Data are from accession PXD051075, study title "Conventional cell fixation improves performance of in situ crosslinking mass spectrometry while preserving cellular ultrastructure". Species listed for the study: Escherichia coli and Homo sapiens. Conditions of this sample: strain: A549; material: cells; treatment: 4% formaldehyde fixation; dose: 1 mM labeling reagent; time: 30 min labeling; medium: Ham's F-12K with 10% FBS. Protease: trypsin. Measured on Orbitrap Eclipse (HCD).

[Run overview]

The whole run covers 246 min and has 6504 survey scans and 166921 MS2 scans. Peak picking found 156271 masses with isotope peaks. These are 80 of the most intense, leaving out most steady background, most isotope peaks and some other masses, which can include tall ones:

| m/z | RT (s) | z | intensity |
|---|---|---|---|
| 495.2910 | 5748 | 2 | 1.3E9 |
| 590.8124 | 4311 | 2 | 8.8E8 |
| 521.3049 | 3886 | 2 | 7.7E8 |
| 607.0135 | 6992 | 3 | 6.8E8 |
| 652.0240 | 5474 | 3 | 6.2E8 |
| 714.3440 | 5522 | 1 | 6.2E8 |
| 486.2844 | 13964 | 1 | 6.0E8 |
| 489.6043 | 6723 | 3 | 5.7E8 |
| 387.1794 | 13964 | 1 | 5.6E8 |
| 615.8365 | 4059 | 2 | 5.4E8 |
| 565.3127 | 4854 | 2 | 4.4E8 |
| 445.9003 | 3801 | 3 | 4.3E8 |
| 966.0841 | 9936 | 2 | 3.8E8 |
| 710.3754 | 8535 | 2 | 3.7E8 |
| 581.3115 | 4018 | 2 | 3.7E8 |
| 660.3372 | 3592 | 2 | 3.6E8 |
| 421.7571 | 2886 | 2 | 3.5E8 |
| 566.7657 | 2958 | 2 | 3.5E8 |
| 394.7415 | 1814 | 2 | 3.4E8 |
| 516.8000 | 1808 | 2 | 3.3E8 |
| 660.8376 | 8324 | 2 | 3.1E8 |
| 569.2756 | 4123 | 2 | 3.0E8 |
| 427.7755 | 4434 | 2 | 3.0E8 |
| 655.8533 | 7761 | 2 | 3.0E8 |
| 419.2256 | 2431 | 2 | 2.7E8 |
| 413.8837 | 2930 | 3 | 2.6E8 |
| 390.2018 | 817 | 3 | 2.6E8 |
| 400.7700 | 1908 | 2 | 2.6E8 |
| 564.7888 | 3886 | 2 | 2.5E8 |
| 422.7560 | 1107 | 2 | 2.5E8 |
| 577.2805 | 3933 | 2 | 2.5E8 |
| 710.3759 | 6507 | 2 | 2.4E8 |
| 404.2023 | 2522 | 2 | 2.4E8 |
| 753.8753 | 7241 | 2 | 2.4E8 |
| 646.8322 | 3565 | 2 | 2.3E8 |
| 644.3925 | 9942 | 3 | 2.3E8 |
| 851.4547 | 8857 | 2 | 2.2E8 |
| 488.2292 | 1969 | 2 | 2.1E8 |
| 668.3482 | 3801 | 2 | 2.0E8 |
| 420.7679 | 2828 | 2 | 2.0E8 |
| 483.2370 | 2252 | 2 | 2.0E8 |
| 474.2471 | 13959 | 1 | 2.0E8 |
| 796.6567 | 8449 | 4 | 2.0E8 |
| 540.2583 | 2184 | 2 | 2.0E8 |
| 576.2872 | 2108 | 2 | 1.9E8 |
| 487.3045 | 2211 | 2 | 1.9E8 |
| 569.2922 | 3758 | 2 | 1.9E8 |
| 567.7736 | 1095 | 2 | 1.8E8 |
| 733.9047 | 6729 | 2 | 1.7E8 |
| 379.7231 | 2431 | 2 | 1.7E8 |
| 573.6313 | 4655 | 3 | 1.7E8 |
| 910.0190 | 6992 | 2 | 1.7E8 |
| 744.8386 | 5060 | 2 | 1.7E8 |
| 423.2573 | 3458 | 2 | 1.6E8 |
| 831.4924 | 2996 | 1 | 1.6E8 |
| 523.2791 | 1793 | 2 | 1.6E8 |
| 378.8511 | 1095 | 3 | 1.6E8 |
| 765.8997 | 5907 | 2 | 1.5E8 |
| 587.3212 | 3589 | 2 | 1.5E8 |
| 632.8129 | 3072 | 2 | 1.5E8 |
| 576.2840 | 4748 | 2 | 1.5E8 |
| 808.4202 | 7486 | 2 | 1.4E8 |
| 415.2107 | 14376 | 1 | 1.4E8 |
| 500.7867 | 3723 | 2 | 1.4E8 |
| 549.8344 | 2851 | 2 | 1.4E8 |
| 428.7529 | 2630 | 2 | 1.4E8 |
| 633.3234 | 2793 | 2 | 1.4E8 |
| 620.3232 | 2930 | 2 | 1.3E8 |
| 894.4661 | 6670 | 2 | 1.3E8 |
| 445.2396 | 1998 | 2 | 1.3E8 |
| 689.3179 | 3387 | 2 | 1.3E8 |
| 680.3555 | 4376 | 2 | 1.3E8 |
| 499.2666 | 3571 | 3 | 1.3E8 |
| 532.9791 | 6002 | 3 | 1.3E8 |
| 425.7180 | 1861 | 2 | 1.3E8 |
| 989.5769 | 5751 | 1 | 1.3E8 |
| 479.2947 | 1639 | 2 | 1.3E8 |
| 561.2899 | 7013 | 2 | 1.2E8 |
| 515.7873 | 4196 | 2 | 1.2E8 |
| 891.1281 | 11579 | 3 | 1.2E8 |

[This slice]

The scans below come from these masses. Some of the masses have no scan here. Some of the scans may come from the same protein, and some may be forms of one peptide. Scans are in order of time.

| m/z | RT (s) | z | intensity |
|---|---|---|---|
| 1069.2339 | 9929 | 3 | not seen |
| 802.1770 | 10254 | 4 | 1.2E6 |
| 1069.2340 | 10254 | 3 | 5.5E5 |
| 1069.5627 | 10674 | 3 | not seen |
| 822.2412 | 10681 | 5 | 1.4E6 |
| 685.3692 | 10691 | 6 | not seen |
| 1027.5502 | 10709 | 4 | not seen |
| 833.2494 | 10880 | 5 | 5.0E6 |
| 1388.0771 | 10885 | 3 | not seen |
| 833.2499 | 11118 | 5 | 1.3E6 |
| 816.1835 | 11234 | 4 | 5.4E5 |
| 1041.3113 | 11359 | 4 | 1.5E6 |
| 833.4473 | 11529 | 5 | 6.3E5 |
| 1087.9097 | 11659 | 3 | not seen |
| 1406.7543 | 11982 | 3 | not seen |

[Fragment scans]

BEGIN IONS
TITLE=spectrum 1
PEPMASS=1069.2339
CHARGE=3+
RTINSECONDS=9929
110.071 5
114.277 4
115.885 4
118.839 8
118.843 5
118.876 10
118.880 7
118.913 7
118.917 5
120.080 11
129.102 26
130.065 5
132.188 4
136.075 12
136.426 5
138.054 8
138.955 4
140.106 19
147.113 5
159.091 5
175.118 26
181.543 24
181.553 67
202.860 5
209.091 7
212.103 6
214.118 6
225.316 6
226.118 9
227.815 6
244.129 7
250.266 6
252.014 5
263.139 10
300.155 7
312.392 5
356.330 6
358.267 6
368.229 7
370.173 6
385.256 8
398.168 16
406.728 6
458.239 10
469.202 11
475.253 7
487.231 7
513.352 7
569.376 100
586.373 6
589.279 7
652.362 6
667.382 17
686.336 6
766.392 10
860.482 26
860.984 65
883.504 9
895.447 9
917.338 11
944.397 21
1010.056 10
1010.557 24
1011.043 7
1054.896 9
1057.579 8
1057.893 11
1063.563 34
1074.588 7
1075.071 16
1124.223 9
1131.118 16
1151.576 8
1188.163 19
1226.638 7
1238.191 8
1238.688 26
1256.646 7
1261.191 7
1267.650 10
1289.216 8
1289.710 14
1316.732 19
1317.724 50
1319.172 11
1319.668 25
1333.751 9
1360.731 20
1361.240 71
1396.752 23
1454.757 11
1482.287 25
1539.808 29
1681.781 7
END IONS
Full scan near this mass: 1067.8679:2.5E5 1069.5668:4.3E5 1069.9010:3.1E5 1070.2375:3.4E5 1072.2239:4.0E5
Top candidate: KDGNASGTTLLEALDC[Carbamidomethyl]ILPPTRPTDK[Propionyl]PLR, 0.40
Source protein: Elongation factor 1-alpha 1 (EEF1A1, P68104) (or a close relative), if the peptide is right
Ions assigned:
mz,ion
175.118,y1
226.118,b2-H2O
244.129,b2
300.155,int. ALD
368.229,y3-NH3
385.256,y3
398.168,b4-NH3
469.202,b5-NH3
569.376,y4
667.382,y11++
860.482,y14++
1010.056,y17++
1063.563,precursor-NH3+++
1074.588,y18++
1131.118,y19++
1238.191,y21++
1316.732,y11-NH3
1319.172,b25++
1319.668,b25++ isotope
1333.751,y11
1360.731,y24++

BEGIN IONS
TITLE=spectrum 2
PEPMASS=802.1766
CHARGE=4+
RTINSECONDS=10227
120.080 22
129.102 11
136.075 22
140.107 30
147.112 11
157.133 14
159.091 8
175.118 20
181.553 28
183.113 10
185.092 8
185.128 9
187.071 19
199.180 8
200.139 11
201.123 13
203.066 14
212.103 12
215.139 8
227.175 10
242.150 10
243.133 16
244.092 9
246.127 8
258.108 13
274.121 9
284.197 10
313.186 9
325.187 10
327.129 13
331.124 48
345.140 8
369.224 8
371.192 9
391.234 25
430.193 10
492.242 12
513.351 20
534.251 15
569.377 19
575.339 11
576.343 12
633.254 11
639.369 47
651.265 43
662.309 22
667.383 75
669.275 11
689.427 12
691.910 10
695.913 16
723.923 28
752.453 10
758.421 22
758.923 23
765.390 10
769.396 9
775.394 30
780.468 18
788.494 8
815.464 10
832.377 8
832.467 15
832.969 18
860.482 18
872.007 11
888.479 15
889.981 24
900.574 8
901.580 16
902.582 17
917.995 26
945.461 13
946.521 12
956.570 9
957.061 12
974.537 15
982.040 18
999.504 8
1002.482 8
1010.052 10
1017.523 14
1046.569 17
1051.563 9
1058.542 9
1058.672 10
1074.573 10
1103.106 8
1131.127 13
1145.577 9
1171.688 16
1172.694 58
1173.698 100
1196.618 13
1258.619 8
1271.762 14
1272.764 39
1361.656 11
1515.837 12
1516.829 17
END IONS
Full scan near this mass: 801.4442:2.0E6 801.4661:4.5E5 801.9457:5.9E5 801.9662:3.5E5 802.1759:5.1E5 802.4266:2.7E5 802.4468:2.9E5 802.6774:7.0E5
Top candidate: no peptide assigned

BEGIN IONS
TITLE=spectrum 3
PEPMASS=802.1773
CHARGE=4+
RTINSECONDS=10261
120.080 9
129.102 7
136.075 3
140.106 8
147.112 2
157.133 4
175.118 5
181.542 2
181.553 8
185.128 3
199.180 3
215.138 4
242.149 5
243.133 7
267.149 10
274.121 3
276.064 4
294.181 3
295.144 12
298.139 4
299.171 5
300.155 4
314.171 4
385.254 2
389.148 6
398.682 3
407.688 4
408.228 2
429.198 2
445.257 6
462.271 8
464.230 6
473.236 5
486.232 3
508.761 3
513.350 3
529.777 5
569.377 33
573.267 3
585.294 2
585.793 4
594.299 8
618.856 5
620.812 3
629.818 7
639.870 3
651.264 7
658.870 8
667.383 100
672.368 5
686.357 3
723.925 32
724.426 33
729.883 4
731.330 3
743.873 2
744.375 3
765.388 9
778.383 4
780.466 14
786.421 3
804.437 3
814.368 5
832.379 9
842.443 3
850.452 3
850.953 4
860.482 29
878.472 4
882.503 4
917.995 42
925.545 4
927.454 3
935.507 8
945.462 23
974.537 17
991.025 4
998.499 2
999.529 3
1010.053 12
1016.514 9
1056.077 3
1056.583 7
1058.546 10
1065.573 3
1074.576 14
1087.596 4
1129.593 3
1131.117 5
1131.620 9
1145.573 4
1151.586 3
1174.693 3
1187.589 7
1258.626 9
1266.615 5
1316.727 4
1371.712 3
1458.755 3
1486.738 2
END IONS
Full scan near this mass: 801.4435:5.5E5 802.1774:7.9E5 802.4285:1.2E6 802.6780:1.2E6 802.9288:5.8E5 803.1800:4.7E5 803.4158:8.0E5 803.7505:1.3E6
Top candidate: KDGNASGTTLLEALDC[Carbamidomethyl]ILPPTRPTDK[Propionyl]PLR, 0.90
Source protein: Elongation factor 1-alpha 1 (EEF1A1, P68104) (or a close relative)
Ions assigned:
mz,ion
157.133,int. AL-CO
175.118,y1
185.128,int. AL
215.138,int. TL
243.133,int. LE
274.121,int. C[Carbamidomethyl]I
276.064,int. DC[Carbamidomethyl]
300.155,int. DK[Propionyl]
314.171,int. LEA
385.254,y3
389.148,int. LDC[Carbamidomethyl]
407.688,b9-H2O++
429.198,int. EALD
445.257,y11+++
464.230,b10-H2O++
473.236,b10++
486.232,b5
529.777,b11++
569.377,y4
573.267,b6
585.294,b12-H2O++
585.793,b12-H2O++ isotope
594.299,b12++
618.856,y10++
620.812,b13-H2O++
629.818,b13++
658.870,y11-NH3++
667.383,y11++
686.357,b14++
723.925,y12++
724.426,y12++ isotope
731.330,b8
743.873,b15++
744.375,b15++ isotope
780.466,y13++
814.368,b9-H2O
832.379,b9
860.482,y14++
882.503,y7
917.995,y15++
927.454,b10-H2O
945.462,b10
974.537,y16++
1010.053,y17++
1058.546,b11
1065.573,y18-H2O++
1074.576,y18++
1131.117,y19++
1131.620,y19++ isotope
1187.589,b12
1258.626,b13
1316.727,y11-NH3
1371.712,b14
1486.738,b15

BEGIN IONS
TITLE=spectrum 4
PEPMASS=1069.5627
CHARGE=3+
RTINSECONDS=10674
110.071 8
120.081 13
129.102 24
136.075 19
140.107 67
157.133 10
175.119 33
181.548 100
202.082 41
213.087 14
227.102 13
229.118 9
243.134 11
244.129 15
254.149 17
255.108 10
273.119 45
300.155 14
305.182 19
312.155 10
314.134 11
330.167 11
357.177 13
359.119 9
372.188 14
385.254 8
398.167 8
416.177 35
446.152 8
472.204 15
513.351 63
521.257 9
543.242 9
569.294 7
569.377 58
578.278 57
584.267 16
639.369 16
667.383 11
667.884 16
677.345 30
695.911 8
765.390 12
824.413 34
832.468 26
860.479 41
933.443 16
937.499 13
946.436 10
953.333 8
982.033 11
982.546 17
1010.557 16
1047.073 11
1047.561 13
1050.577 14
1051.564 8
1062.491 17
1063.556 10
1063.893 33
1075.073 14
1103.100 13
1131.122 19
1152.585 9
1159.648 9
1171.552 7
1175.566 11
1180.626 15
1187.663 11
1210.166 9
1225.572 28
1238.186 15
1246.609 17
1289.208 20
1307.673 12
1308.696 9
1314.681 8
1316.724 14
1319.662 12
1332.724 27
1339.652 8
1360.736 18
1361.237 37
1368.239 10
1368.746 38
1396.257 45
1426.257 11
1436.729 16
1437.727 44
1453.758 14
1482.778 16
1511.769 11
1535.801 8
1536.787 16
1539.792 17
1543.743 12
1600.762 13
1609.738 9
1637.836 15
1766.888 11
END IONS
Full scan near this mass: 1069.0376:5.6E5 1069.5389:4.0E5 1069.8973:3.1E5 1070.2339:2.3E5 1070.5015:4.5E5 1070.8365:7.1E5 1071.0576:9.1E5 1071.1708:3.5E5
Top candidate: KD[Carbamidomethyl]GNASGTTLLEALDC[Carbamidomethyl]ILPPTRPTDKPLR, 0.50
Source protein: Elongation factor 1-alpha 1 (EEF1A1, P68104) (or a close relative), if the peptide is right
Ions assigned:
mz,ion
175.119,y1
385.254,y3
513.351,y4
543.242,b5
639.369,y11++
695.911,y12++
832.468,y14++
982.033,y17++
1063.556,precursor-H2O+++
1063.893,precursor-NH3+++
1103.100,y19++
1159.648,y20++
1210.166,y21++
1289.208,y23++
1332.724,y24++
1368.239,y25++
1453.758,y27++
1539.792,y28++
1543.743,b15

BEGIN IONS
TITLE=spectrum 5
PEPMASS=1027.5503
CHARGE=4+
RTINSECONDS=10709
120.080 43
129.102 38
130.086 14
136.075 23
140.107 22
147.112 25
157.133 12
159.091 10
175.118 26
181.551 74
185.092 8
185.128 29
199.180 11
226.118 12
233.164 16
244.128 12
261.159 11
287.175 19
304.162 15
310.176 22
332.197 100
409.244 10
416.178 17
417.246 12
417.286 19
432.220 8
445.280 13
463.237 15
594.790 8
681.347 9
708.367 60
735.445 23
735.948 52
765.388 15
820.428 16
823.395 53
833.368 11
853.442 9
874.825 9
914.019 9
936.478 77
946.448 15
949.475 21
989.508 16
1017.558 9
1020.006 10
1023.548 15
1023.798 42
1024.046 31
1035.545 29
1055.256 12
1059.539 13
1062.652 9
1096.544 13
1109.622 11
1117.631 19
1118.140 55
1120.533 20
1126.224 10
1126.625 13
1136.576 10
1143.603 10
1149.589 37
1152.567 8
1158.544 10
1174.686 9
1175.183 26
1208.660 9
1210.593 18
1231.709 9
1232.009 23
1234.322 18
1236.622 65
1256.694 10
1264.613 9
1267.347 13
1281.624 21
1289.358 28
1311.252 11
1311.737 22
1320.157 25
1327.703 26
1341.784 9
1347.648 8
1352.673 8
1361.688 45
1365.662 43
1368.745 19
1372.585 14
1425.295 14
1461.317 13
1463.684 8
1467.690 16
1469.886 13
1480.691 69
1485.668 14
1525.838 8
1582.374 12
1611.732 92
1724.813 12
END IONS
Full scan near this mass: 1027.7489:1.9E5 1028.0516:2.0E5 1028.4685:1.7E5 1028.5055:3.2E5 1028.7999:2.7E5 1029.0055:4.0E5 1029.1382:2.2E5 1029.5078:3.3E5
Top candidate: KDGN[Deamidated]ASGTTLLEALDC[Carbamidomethyl]ILPPTRPTDKPLRLPLQDVYK, 0.40
Source protein: Elongation factor 1-alpha 1 (EEF1A1, P68104) (or a close relative), if the peptide is right
Ions assigned:
mz,ion
129.102,y1-H2O
130.086,y1-NH3
136.075,Y immonium
147.112,y1
226.118,b2-H2O
244.128,b2
310.176,y2
409.244,y3
416.178,b4
594.790,b12++
735.445,y12++
833.368,b9
946.448,b10
1059.539,b11
1117.631,y19++
1341.784,y11
1469.886,y12

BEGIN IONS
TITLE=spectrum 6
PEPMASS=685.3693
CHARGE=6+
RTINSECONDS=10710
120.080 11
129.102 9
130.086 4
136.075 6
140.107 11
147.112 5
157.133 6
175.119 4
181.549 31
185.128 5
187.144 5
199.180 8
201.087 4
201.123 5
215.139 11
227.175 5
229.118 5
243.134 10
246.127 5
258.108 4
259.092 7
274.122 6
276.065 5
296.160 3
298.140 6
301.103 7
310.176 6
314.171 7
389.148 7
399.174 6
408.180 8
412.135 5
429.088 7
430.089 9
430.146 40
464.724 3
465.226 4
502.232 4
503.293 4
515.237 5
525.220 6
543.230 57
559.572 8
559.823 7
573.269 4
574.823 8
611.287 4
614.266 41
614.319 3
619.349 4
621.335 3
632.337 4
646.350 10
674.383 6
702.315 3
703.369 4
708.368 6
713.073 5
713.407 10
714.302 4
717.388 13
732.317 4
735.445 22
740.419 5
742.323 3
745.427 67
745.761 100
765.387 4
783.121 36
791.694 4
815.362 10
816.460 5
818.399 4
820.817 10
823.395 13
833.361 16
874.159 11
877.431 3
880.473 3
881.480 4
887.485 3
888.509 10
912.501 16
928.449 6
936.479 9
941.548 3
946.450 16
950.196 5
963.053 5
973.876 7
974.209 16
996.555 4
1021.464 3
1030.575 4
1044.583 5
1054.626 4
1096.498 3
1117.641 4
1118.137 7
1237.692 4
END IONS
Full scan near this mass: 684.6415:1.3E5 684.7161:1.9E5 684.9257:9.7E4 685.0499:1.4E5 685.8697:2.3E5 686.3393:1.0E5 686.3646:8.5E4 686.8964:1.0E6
Top candidate: KDGN[Deamidated]ASGTTLLEALDC[Carbamidomethyl]ILPPTRPTDKPLRLPLQDVYK, 0.80
Source protein: Elongation factor 1-alpha 1 (EEF1A1, P68104) (or a close relative), if the peptide is right
Ions assigned:
mz,ion
129.102,y1-H2O
130.086,y1-NH3
136.075,Y immonium
147.112,y1
296.160,int. PPT
310.176,y2
314.171,int. LEA
389.148,int. LDC[Carbamidomethyl]
408.180,b9-H2O++
464.724,b10-H2O++
465.226,b10-H2O++ isotope
502.232,int. LDC[Carbamidomethyl]I
713.073,y18+++
713.407,y18+++ isotope
714.302,b8-H2O
732.317,b8
735.445,y12++
745.427,y19+++
745.761,y19+++ isotope
783.121,y20+++
820.817,y21+++
833.361,b9
874.159,y22+++
912.501,y23+++
946.450,b10
950.196,y24+++
973.876,y25+++
974.209,y25+++ isotope
1117.641,y19++
1118.137,y19++ isotope

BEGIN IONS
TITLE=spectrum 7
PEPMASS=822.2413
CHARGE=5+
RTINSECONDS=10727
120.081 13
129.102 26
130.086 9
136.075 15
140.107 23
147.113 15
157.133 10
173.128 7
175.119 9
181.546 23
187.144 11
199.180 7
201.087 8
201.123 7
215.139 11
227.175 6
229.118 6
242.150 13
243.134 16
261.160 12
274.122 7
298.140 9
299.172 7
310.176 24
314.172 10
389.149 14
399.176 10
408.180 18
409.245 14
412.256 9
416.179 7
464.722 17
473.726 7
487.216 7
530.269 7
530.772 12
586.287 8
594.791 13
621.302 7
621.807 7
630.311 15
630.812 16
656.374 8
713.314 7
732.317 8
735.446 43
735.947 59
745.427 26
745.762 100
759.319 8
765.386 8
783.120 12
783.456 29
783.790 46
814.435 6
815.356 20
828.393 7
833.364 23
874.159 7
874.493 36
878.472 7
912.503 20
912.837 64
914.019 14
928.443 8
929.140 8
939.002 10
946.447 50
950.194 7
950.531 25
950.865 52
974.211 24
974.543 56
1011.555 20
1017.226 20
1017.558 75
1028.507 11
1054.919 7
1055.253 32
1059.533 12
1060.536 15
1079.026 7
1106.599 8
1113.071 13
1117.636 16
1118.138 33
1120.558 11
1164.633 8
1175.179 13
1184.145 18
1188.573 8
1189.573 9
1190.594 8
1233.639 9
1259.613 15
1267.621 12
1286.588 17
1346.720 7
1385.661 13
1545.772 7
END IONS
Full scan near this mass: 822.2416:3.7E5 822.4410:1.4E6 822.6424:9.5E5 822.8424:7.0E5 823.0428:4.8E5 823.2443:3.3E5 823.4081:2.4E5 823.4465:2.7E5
Top candidate: KDGN[Deamidated]ASGTTLLEALDC[Carbamidomethyl]ILPPTRPTDKPLRLPLQDVYK, 0.85
Source protein: Elongation factor 1-alpha 1 (EEF1A1, P68104) (or a close relative)
Ions assigned:
mz,ion
129.102,y1-H2O
130.086,y1-NH3
136.075,Y immonium
147.113,y1
310.176,y2
314.172,int. LEA
389.149,int. LDC[Carbamidomethyl]
408.180,b9-H2O++
409.245,y3
416.179,b4
464.722,b10-H2O++
473.726,b10++
487.216,b5
530.269,b11++
594.791,b12++
621.302,b13-H2O++
621.807,b13-H2O++ isotope
630.311,b13++
630.812,b13++ isotope
732.317,b8
735.446,y12++
735.947,y12++ isotope
745.427,y19+++
783.120,y20+++
783.456,y20+++ isotope
783.790,y20+++ 2nd isotope
815.356,b9-H2O
833.364,b9
874.159,y22+++
912.503,y23+++
928.443,b10-H2O
946.447,b10
950.194,y24+++
1059.533,b11
1060.536,b11 isotope
1117.636,y19++
1118.138,y19++ isotope
1188.573,b12
1189.573,b12 isotope
1259.613,b13

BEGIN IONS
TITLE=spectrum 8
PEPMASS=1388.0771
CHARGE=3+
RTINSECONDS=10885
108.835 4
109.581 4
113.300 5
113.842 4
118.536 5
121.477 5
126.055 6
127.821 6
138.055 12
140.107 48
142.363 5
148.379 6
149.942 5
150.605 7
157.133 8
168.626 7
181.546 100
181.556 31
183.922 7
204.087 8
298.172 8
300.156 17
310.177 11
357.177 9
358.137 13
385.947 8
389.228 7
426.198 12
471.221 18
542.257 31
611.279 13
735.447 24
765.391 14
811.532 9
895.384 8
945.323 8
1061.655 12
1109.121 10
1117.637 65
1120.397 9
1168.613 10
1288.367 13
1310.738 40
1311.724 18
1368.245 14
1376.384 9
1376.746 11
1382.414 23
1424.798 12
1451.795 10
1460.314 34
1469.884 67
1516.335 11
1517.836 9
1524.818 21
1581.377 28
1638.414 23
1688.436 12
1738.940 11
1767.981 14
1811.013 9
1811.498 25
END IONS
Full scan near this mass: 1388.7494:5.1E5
Top candidate: K[Propionyl]DGNASGTTLLEALDC[Carbamidomethyl]ILPPTRPTDKPLRLPLQDVYK, 0.40
Source protein: Elongation factor 1-alpha 1 (EEF1A1, P68104) (or a close relative), if the peptide is right
Ions assigned:
mz,ion
157.133,a1
300.156,b2
310.177,y2
357.177,b3
358.137,int. DGNA
471.221,b4
542.257,b5
611.279,b6-H2O
735.447,y12++
1109.121,y19-NH3++
1117.637,y19++
1288.367,y35+++
1310.738,y22++
1368.245,y23++
1382.414,precursor-NH3+++
1424.798,y24++
1451.795,y25-NH3++
1460.314,y25++
1469.884,y12
1581.377,y27++
1688.436,y29++

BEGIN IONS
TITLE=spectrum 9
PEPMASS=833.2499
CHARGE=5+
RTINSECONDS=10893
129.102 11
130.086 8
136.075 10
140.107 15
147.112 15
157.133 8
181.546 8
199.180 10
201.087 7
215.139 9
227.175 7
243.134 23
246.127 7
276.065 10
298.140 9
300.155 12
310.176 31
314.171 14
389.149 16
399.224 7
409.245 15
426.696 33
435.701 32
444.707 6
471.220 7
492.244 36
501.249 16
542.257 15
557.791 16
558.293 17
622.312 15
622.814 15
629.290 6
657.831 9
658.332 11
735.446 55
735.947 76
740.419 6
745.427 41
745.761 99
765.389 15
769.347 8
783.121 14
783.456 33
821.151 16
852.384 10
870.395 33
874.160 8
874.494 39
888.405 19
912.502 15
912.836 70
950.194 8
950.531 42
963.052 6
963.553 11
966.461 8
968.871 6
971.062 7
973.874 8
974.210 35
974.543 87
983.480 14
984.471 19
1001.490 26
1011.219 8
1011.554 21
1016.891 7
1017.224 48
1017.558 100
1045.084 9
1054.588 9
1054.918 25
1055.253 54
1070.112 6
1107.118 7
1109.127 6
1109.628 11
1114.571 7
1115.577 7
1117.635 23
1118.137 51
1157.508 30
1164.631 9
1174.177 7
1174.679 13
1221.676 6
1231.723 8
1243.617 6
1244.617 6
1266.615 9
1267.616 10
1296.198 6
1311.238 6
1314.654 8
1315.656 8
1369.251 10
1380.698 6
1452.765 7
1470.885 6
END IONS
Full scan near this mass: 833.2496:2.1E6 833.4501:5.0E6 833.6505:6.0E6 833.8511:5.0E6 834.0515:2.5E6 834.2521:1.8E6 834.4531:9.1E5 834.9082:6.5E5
Top candidate: unassigned

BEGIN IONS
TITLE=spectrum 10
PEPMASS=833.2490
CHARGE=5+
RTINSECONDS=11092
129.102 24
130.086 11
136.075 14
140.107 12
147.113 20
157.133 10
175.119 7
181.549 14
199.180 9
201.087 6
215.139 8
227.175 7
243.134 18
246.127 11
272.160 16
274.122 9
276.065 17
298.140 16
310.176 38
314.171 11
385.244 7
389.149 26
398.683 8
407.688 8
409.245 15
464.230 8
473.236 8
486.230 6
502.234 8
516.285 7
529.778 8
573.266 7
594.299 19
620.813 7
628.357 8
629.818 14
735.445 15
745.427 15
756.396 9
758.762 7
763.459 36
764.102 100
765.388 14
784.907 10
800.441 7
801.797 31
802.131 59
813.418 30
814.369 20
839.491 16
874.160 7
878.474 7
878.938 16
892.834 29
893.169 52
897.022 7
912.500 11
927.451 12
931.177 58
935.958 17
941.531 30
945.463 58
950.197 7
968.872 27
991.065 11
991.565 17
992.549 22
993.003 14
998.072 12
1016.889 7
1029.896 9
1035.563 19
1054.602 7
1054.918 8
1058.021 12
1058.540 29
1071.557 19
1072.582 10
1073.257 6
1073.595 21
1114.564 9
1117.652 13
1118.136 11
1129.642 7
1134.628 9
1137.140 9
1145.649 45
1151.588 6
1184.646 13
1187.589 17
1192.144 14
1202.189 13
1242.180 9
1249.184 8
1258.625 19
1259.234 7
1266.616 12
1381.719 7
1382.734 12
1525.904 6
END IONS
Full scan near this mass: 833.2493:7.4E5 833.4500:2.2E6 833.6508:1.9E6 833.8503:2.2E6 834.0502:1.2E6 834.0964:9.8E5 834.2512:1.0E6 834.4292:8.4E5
Top candidate: KDGNASGTTLLEALDC[Carbamidomethyl]ILPPTRPTDK[Propionyl]PLRLPLQDVYK, 0.40
Source protein: Elongation factor 1-alpha 1 (EEF1A1, P68104) (or a close relative), if the peptide is right
Ions assigned:
mz,ion
129.102,y1-H2O
130.086,y1-NH3
136.075,Y immonium
147.113,y1
199.180,int. LL-CO
201.087,int. EA
215.139,int. TL
227.175,int. LL
243.134,int. LE
246.127,int. C[Carbamidomethyl]I-CO
274.122,int. C[Carbamidomethyl]I
276.065,int. DC[Carbamidomethyl]
310.176,y2
314.171,int. LEA
389.149,int. LDC[Carbamidomethyl]
407.688,b9-H2O++
409.245,y3
464.230,b10-H2O++
473.236,b10++
486.230,b5
502.234,int. LDC[Carbamidomethyl]I
529.778,b11++
573.266,b6
594.299,b12++
620.813,b13-H2O++
629.818,b13++
763.459,y12++
764.102,y19+++
801.797,y20+++
802.131,y20+++ isotope
814.369,b9-H2O
839.491,y21+++
892.834,y22+++
893.169,y22+++ isotope
927.451,b10-H2O
931.177,y23+++
945.463,b10
968.872,y24+++
992.549,y25+++
998.072,y16++
1035.563,y26+++
1058.540,b11
1073.257,y27+++
1073.595,y27+++ isotope
1137.140,y19-NH3++
1145.649,y19++
1187.589,b12
1202.189,y20++
1258.625,b13
1525.904,y12

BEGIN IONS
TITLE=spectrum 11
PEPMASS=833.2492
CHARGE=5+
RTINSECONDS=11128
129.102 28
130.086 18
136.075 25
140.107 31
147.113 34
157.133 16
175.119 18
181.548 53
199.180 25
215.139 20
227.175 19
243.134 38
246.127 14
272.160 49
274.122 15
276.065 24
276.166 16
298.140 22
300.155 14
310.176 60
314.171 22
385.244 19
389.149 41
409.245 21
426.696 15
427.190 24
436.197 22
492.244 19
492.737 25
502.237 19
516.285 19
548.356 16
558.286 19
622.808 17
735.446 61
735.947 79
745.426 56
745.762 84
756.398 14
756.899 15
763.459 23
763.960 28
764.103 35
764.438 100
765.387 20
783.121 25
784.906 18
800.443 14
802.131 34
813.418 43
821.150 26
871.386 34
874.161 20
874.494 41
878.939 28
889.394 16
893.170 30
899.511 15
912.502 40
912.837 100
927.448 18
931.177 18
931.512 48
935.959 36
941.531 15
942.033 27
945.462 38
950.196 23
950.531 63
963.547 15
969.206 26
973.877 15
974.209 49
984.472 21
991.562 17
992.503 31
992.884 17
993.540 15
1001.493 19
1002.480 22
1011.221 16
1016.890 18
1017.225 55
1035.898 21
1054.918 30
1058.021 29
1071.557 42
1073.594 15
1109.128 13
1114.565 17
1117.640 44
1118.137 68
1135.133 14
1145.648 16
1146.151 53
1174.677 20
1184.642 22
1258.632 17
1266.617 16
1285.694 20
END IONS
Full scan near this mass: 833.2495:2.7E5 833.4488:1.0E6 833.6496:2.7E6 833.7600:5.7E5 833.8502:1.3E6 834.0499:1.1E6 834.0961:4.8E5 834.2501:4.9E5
Top candidate: K[Propionyl]DGNASGTTLLEALDC[Carbamidomethyl]ILPPTRPTDKPLRLPLQDVYK, 0.35
Source protein: Elongation factor 1-alpha 1 (EEF1A1, P68104) (or a close relative), if the peptide is right
Ions assigned:
mz,ion
129.102,y1-H2O
130.086,y1-NH3
136.075,Y immonium
147.113,y1
157.133,a1
272.160,a2
300.155,b2
310.176,y2
314.171,int. LEA
389.149,int. LDC[Carbamidomethyl]
409.245,y3
436.197,b9-NH3++
492.244,b10-H2O++
492.737,b10-NH3++
735.446,y12++
735.947,y12++ isotope
745.426,y19+++
745.762,y19+++ isotope
783.121,y20+++
871.386,b9-NH3
874.161,y22+++
874.494,y22+++ isotope
912.502,y23+++
912.837,y23+++ isotope
950.196,y24+++
950.531,y24+++ isotope
973.877,y25+++
974.209,y25+++ isotope
984.472,b10-NH3
1001.493,b10
1016.890,y26+++
1017.225,y26+++ isotope
1109.128,y19-NH3++
1114.565,b11
1117.640,y19++
1118.137,y19++ isotope

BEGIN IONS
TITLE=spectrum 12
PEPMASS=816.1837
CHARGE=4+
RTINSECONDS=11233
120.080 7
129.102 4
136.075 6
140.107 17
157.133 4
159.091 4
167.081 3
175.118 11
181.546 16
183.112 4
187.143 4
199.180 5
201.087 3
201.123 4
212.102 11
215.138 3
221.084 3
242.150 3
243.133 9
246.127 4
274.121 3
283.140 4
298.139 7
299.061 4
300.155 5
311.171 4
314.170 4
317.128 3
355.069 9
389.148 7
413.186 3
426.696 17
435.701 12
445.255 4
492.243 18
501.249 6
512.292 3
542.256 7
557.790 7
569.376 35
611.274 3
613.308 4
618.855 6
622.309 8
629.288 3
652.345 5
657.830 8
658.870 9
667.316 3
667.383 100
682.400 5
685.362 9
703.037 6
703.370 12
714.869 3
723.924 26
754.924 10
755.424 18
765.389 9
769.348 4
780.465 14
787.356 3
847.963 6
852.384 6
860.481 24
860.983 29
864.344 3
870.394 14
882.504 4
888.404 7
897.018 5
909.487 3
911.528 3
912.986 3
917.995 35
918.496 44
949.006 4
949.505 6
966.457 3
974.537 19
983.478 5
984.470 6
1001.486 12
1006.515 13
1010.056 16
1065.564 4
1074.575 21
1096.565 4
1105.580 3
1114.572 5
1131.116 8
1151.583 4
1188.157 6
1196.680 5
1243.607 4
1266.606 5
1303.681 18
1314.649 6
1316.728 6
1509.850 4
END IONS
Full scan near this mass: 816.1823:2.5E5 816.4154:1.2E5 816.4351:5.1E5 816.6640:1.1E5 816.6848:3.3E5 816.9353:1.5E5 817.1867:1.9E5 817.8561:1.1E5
Top candidate: [Propionyl]-KDGNASGTTLLEALDC[Carbamidomethyl]ILPPTRPTDK[Propionyl]PLR, 0.20; else K[Propionyl]DGNASGTTLLEALDC[Carbamidomethyl]ILPPTRPTDK[Propionyl]PLR, 0.05
These differ only in where the modification sits.
Source protein: Elongation factor 1-alpha 1 (EEF1A1, P68104) (or a close relative), if the peptide is right
Ions assigned, taking the likeliest candidate:
mz,ion
157.133,a1
175.118,y1
187.143,int. TL-CO
201.087,int. EA
215.138,int. TL
243.133,int. LE
246.127,int. C[Carbamidomethyl]I-CO
274.121,int. C[Carbamidomethyl]I
300.155,b2
314.170,int. LEA
389.148,int. LDC[Carbamidomethyl]
435.701,b9-H2O++
445.255,y11+++
492.243,b10-H2O++
501.249,b10++
542.256,b5
557.790,b11++
569.376,y4
611.274,b6-H2O
613.308,b12-H2O++
618.855,y10++
622.309,b12++
629.288,b6
657.830,b13++
658.870,y11-NH3++
667.383,y11++
723.924,y12++
769.348,b8-H2O
780.465,y13++
787.356,b8
860.481,y14++
860.983,y14++ isotope
870.394,b9-H2O
882.504,y7
888.404,b9
909.487,y15-NH3++
917.995,y15++
918.496,y15++ isotope
974.537,y16++
983.478,b10-H2O
984.470,b10-NH3
1001.486,b10
1010.056,y17++
1065.564,y18-H2O++
1074.575,y18++
1096.565,b11-H2O
1114.572,b11
1131.116,y19++
1243.607,b12
1314.649,b13
1316.728,y11-NH3

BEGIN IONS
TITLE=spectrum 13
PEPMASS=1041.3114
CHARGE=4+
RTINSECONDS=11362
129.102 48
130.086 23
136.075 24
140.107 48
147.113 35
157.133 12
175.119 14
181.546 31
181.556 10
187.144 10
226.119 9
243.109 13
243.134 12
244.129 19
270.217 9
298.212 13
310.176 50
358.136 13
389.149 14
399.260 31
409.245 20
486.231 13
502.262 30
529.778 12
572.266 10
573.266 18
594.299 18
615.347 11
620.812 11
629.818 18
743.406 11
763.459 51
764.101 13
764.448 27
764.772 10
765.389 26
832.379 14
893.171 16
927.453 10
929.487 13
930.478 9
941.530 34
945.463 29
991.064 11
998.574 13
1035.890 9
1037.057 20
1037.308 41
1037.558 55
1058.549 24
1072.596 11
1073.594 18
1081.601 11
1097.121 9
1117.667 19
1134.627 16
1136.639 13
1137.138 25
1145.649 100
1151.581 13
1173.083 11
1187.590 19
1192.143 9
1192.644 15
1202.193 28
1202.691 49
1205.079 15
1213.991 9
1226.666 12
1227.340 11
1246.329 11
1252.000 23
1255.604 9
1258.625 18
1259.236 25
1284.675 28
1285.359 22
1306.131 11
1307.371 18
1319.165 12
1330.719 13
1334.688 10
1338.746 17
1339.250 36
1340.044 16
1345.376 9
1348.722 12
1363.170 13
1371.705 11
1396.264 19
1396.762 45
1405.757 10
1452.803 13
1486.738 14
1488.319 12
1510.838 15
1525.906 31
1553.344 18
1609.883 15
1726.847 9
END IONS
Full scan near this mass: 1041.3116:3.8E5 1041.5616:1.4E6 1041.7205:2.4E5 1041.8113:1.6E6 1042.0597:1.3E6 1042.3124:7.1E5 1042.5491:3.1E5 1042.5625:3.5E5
Against scan 3, the neutral mass is about 956.54 Da heavier. Recurring here: scan 3's b11, b11++, b12, b12++, b13, b13++, b14 and b15. Shifted by that mass, divided by the ion's charge: scan 3's y4 to 1525.906 (y12 here), y10++ to 1097.121 (y18++ here), y11++ to 1145.649 (y19++ here), y11+++ to 764.101 (y19+++ here), y12++ to 1202.193 (y20++ here).
Top candidate: KDGNASGTTLLEALDC[Carbamidomethyl]ILPPTRPTDK[Propionyl]PLRLPLQDVYK, 0.85
Source protein: Elongation factor 1-alpha 1 (EEF1A1, P68104) (or a close relative)
Ions assigned:
mz,ion
129.102,y1-H2O
130.086,y1-NH3
136.075,Y immonium
147.113,y1
226.119,b2-H2O
243.109,int. GNA
243.134,int. LE
244.129,b2
310.176,y2
358.136,int. DGNA
389.149,int. LDC[Carbamidomethyl]
409.245,y3
486.231,b5
529.778,b11++
573.266,b6
594.299,b12++
620.812,b13-H2O++
629.818,b13++
763.459,y12++
764.101,y19+++
832.379,b9
927.453,b10-H2O
945.463,b10
1037.057,precursor-NH3++++
1037.308,precursor-NH3++++ isotope
1037.558,precursor-NH3++++ 2nd isotope
1058.549,b11
1097.121,y18++
1136.639,y19-H2O++
1137.138,y19-NH3++
1145.649,y19++
1187.590,b12
1202.193,y20++
1202.691,y20++ isotope
1252.000,b34+++
1258.625,b13
1319.165,b25++
1338.746,y22++
1339.250,y22++ isotope
1345.376,y36+++
1371.705,b14
1396.264,y23++
1396.762,y23++ isotope
1452.803,y24++
1486.738,b15
1488.319,y25++
1525.906,y12

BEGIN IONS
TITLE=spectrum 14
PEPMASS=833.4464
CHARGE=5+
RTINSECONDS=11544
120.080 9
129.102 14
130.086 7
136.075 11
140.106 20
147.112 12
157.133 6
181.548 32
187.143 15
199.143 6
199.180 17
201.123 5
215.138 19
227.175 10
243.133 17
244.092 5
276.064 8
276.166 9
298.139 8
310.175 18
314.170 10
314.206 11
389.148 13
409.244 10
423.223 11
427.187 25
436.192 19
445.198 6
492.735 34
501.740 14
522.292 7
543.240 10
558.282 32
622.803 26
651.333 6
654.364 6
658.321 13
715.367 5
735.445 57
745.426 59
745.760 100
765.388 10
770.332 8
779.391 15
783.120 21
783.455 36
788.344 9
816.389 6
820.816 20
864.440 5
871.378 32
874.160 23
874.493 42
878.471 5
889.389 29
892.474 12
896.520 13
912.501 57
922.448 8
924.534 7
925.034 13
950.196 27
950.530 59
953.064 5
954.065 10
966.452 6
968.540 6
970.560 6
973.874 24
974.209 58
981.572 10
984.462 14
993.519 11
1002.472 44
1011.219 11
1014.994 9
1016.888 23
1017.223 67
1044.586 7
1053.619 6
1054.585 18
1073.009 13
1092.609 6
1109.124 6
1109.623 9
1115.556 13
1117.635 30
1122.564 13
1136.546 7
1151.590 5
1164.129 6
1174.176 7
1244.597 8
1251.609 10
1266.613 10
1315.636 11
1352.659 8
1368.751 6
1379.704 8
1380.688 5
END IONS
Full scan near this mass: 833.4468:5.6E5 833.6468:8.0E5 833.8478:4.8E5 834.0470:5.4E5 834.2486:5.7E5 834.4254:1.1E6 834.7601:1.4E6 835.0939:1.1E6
Top candidate: K[Carbamidomethyl]DGNASGTTLLEALDC[Carbamidomethyl]ILPPTRPTDKPLRLPLQDVYK, 0.25; else KD[Carbamidomethyl]GNASGTTLLEALDC[Carbamidomethyl]ILPPTRPTDKPLRLPLQDVYK, 0.10
These differ only in where the modification sits.
Source protein: Elongation factor 1-alpha 1 (EEF1A1, P68104) (or a close relative), if the peptide is right
Ions assigned, taking the likeliest candidate:
mz,ion
129.102,y1-H2O
130.086,y1-NH3
136.075,Y immonium
147.112,y1
187.143,int. TL-CO
199.180,int. LL-CO
215.138,int. TL
227.175,int. LL
243.133,int. LE
244.092,int. QD
276.064,int. DC[Carbamidomethyl]
310.175,y2
314.170,int. LEA
389.148,int. LDC[Carbamidomethyl]
409.244,y3
423.223,y7-NH3++
436.192,b9-H2O++
445.198,b9++
492.735,b10-H2O++
501.740,b10++
558.282,b11++
622.803,b12++
658.321,b13++
735.445,y12++
745.426,y19+++
745.760,y19+++ isotope
770.332,b8-H2O
783.120,y20+++
783.455,y20+++ isotope
788.344,b8
820.816,y21+++
871.378,b9-H2O
874.160,y22+++
874.493,y22+++ isotope
889.389,b9
912.501,y23+++
950.196,y24+++
950.530,y24+++ isotope
973.874,y25+++
974.209,y25+++ isotope
984.462,b10-H2O
1002.472,b10
1016.888,y26+++
1017.223,y26+++ isotope
1054.585,y27+++
1109.124,y19-NH3++
1109.623,y19-NH3++ isotope
1115.556,b11
1117.635,y19++
1174.176,y20++
1244.597,b12
1315.636,b13

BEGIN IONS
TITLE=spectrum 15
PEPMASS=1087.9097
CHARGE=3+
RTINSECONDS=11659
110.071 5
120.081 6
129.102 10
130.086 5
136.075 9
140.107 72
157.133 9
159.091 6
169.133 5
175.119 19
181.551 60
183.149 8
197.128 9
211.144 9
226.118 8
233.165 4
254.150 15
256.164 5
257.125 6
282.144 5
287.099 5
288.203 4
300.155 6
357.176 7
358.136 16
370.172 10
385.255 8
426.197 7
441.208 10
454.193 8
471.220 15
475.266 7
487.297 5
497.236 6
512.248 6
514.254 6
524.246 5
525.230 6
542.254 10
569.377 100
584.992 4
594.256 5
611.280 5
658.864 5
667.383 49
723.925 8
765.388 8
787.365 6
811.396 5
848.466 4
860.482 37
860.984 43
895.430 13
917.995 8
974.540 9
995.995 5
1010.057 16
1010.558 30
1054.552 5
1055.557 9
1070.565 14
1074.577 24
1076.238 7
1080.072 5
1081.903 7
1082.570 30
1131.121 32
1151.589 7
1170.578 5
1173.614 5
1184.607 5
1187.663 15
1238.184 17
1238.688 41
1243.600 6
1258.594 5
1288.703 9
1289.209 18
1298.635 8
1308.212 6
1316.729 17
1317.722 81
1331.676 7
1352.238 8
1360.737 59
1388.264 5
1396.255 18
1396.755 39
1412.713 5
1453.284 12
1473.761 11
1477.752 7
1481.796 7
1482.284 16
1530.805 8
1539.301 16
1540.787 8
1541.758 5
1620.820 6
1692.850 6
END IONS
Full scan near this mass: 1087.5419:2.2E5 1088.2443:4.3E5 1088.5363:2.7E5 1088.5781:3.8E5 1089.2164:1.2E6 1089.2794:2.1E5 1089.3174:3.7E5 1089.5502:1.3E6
Relative to scan 3, this peptide measures about 56.03 Da heavier. Shared peaks include that scan's y11++, y12++, y14++, y15++, y16++, y17++, y18++ and y19++. Moved by the same mass: that scan's b5 to 542.254, b8 to 787.365.
Top candidate: K[Propionyl]DGNASGTTLLEALDC[Carbamidomethyl]ILPPTRPTDK[Propionyl]PLR, 0.90
Source protein: Elongation factor 1-alpha 1 (EEF1A1, P68104) (or a close relative)
Ions assigned:
mz,ion
157.133,a1
175.119,y1
183.149,int. LP-CO
211.144,int. LP
282.144,b2-H2O
287.099,int. DGN
288.203,y2
300.155,b2
357.176,b3
358.136,int. DGNA
385.255,y3
454.193,b4-NH3
471.220,b4
524.246,b5-H2O
525.230,b5-NH3
542.254,b5
569.377,y4
611.280,b6-H2O
658.864,y11-NH3++
667.383,y11++
723.925,y12++
787.365,b8
860.482,y14++
860.984,y14++ isotope
917.995,y15++
974.540,y16++
1010.057,y17++
1010.558,y17++ isotope
1074.577,y18++
1081.903,precursor-H2O+++
1131.121,y19++
1187.663,y20++
1238.184,y21++
1238.688,y21++ isotope
1288.703,y22++
1289.209,y22++ isotope
1308.212,y23-H2O++
1316.729,y11-NH3
1360.737,y24++
1396.255,y25++
1396.755,y25++ isotope
1453.284,y26++
1481.796,y27++
1539.301,y28++

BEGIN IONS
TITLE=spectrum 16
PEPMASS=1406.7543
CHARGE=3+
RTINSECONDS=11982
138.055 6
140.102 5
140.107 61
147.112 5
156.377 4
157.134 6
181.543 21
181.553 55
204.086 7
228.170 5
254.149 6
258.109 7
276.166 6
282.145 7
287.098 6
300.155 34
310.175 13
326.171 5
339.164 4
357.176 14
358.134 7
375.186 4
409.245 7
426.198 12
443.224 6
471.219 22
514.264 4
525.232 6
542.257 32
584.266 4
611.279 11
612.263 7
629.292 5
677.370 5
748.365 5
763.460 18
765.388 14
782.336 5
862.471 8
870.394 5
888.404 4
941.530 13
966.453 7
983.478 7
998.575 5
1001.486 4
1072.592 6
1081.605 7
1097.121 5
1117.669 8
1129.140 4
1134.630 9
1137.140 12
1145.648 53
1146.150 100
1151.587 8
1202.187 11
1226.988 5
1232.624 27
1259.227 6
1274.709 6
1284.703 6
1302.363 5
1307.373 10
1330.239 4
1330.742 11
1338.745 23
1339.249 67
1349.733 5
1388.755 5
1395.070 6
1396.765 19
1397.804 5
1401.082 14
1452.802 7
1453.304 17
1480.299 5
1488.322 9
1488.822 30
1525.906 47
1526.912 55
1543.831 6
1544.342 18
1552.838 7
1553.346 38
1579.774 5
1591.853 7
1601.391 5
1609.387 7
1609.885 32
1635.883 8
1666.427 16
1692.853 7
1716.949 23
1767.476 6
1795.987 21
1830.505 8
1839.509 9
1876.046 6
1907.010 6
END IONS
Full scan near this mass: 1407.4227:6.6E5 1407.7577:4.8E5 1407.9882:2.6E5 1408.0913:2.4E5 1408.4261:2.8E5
Against scan 13, the neutral mass is about 56.02 Da heavier. Recurring here: that scan's y12, y12++, y18++, y19++, y20++, y22++, y24++ and y25++. Shifted by that mass: that scan's b2 to 300.155, b5 to 542.257, b6 to 629.292, b9 to 888.404, b10 to 1001.486.
Top candidate: K[Propionyl]DGNASGTTLLEALDC[Carbamidomethyl]ILPPTRPTDK[Propionyl]PLRLPLQDVYK, 0.80; else [Propionyl]-KDGNASGTTLLEALDC[Carbamidomethyl]ILPPTRPTDK[Propionyl]PLRLPLQDVYK, 0.10
These differ only in where the modification sits.
Source protein: Elongation factor 1-alpha 1 (EEF1A1, P68104) (or a close relative)
Ions assigned, taking the likeliest candidate:
mz,ion
147.112,y1
157.134,a1
282.145,b2-H2O
287.098,int. DGN
300.155,b2
310.175,y2
339.164,b3-H2O
357.176,b3
358.134,int. DGNA
409.245,y3
443.224,a4
471.219,b4
514.264,a5
525.232,b5-NH3
542.257,b5
611.279,b6-H2O
612.263,b6-NH3
629.292,b6
763.460,y12++
862.471,y7
870.394,b9-H2O
888.404,b9
983.478,b10-H2O
1001.486,b10
1097.121,y18++
1137.140,y19-NH3++
1145.648,y19++
1146.150,y19++ isotope
1202.187,y20++
1330.239,y22-NH3++
1330.742,y22-NH3++ isotope
1338.745,y22++
1339.249,y22++ isotope
1401.082,precursor-NH3+++
1452.802,y24++
1453.304,y24++ isotope
1488.322,y25++
1488.822,y25++ isotope
1525.906,y12
1526.912,y12 isotope
1543.831,y26-H2O++
1544.342,y26-NH3++
1552.838,y26++
1609.387,y27++

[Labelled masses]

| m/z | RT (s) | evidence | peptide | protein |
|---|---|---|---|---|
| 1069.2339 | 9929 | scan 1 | KDGNASGTTLLEALDC[Carbamidomethyl]ILPPTRPTDK[Propionyl]PLR (only a guess) | EEF1A1 (or a close relative), if the peptide is right |
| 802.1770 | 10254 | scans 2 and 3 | KDGNASGTTLLEALDC[Carbamidomethyl]ILPPTRPTDK[Propionyl]PLR | EEF1A1 (or a close relative) |
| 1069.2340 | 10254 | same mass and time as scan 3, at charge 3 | KDGNASGTTLLEALDC[Carbamidomethyl]ILPPTRPTDK[Propionyl]PLR | EEF1A1 (or a close relative) |
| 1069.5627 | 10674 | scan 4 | KD[Carbamidomethyl]GNASGTTLLEALDC[Carbamidomethyl]ILPPTRPTDKPLR (uncertain) | EEF1A1 (or a close relative), if the peptide is right |
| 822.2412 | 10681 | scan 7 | KDGN[Deamidated]ASGTTLLEALDC[Carbamidomethyl]ILPPTRPTDKPLRLPLQDVYK | EEF1A1 (or a close relative) |
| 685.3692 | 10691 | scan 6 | KDGN[Deamidated]ASGTTLLEALDC[Carbamidomethyl]ILPPTRPTDKPLRLPLQDVYK (uncertain) | EEF1A1 (or a close relative), if the peptide is right |
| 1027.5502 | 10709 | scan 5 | KDGN[Deamidated]ASGTTLLEALDC[Carbamidomethyl]ILPPTRPTDKPLRLPLQDVYK (only a guess) | EEF1A1 (or a close relative), if the peptide is right |
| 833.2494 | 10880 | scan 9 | no label | - |
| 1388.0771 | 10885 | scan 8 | K[Propionyl]DGNASGTTLLEALDC[Carbamidomethyl]ILPPTRPTDKPLRLPLQDVYK (only a guess) | EEF1A1 (or a close relative), if the peptide is right |
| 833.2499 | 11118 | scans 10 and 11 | KDGNASGTTLLEALDC[Carbamidomethyl]ILPPTRPTDK[Propionyl]PLRLPLQDVYK (only a guess) | EEF1A1 (or a close relative), if the peptide is right |
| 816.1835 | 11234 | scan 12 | [Propionyl]-KDGNASGTTLLEALDC[Carbamidomethyl]ILPPTRPTDK[Propionyl]PLR (only a guess) | EEF1A1 (or a close relative), if the peptide is right |
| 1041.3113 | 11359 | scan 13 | KDGNASGTTLLEALDC[Carbamidomethyl]ILPPTRPTDK[Propionyl]PLRLPLQDVYK | EEF1A1 (or a close relative) |
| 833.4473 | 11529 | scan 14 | K[Carbamidomethyl]DGNASGTTLLEALDC[Carbamidomethyl]ILPPTRPTDKPLRLPLQDVYK (only a guess) | EEF1A1 (or a close relative), if the peptide is right |
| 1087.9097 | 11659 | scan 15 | K[Propionyl]DGNASGTTLLEALDC[Carbamidomethyl]ILPPTRPTDK[Propionyl]PLR | EEF1A1 (or a close relative) |
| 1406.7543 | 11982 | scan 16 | K[Propionyl]DGNASGTTLLEALDC[Carbamidomethyl]ILPPTRPTDK[Propionyl]PLRLPLQDVYK (site uncertain) | EEF1A1 (or a close relative) |

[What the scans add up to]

- Scans 3, 7, 13, 15 and 16: 2 peptides of Elongation factor 1-alpha 1 (EEF1A1, P68104). These scans cover residues 219-255 of its 462 residues. Each could also come from a close relative. Scans 1, 4, 5, 6, 8, 10, 11, 12 and 14 may belong here too.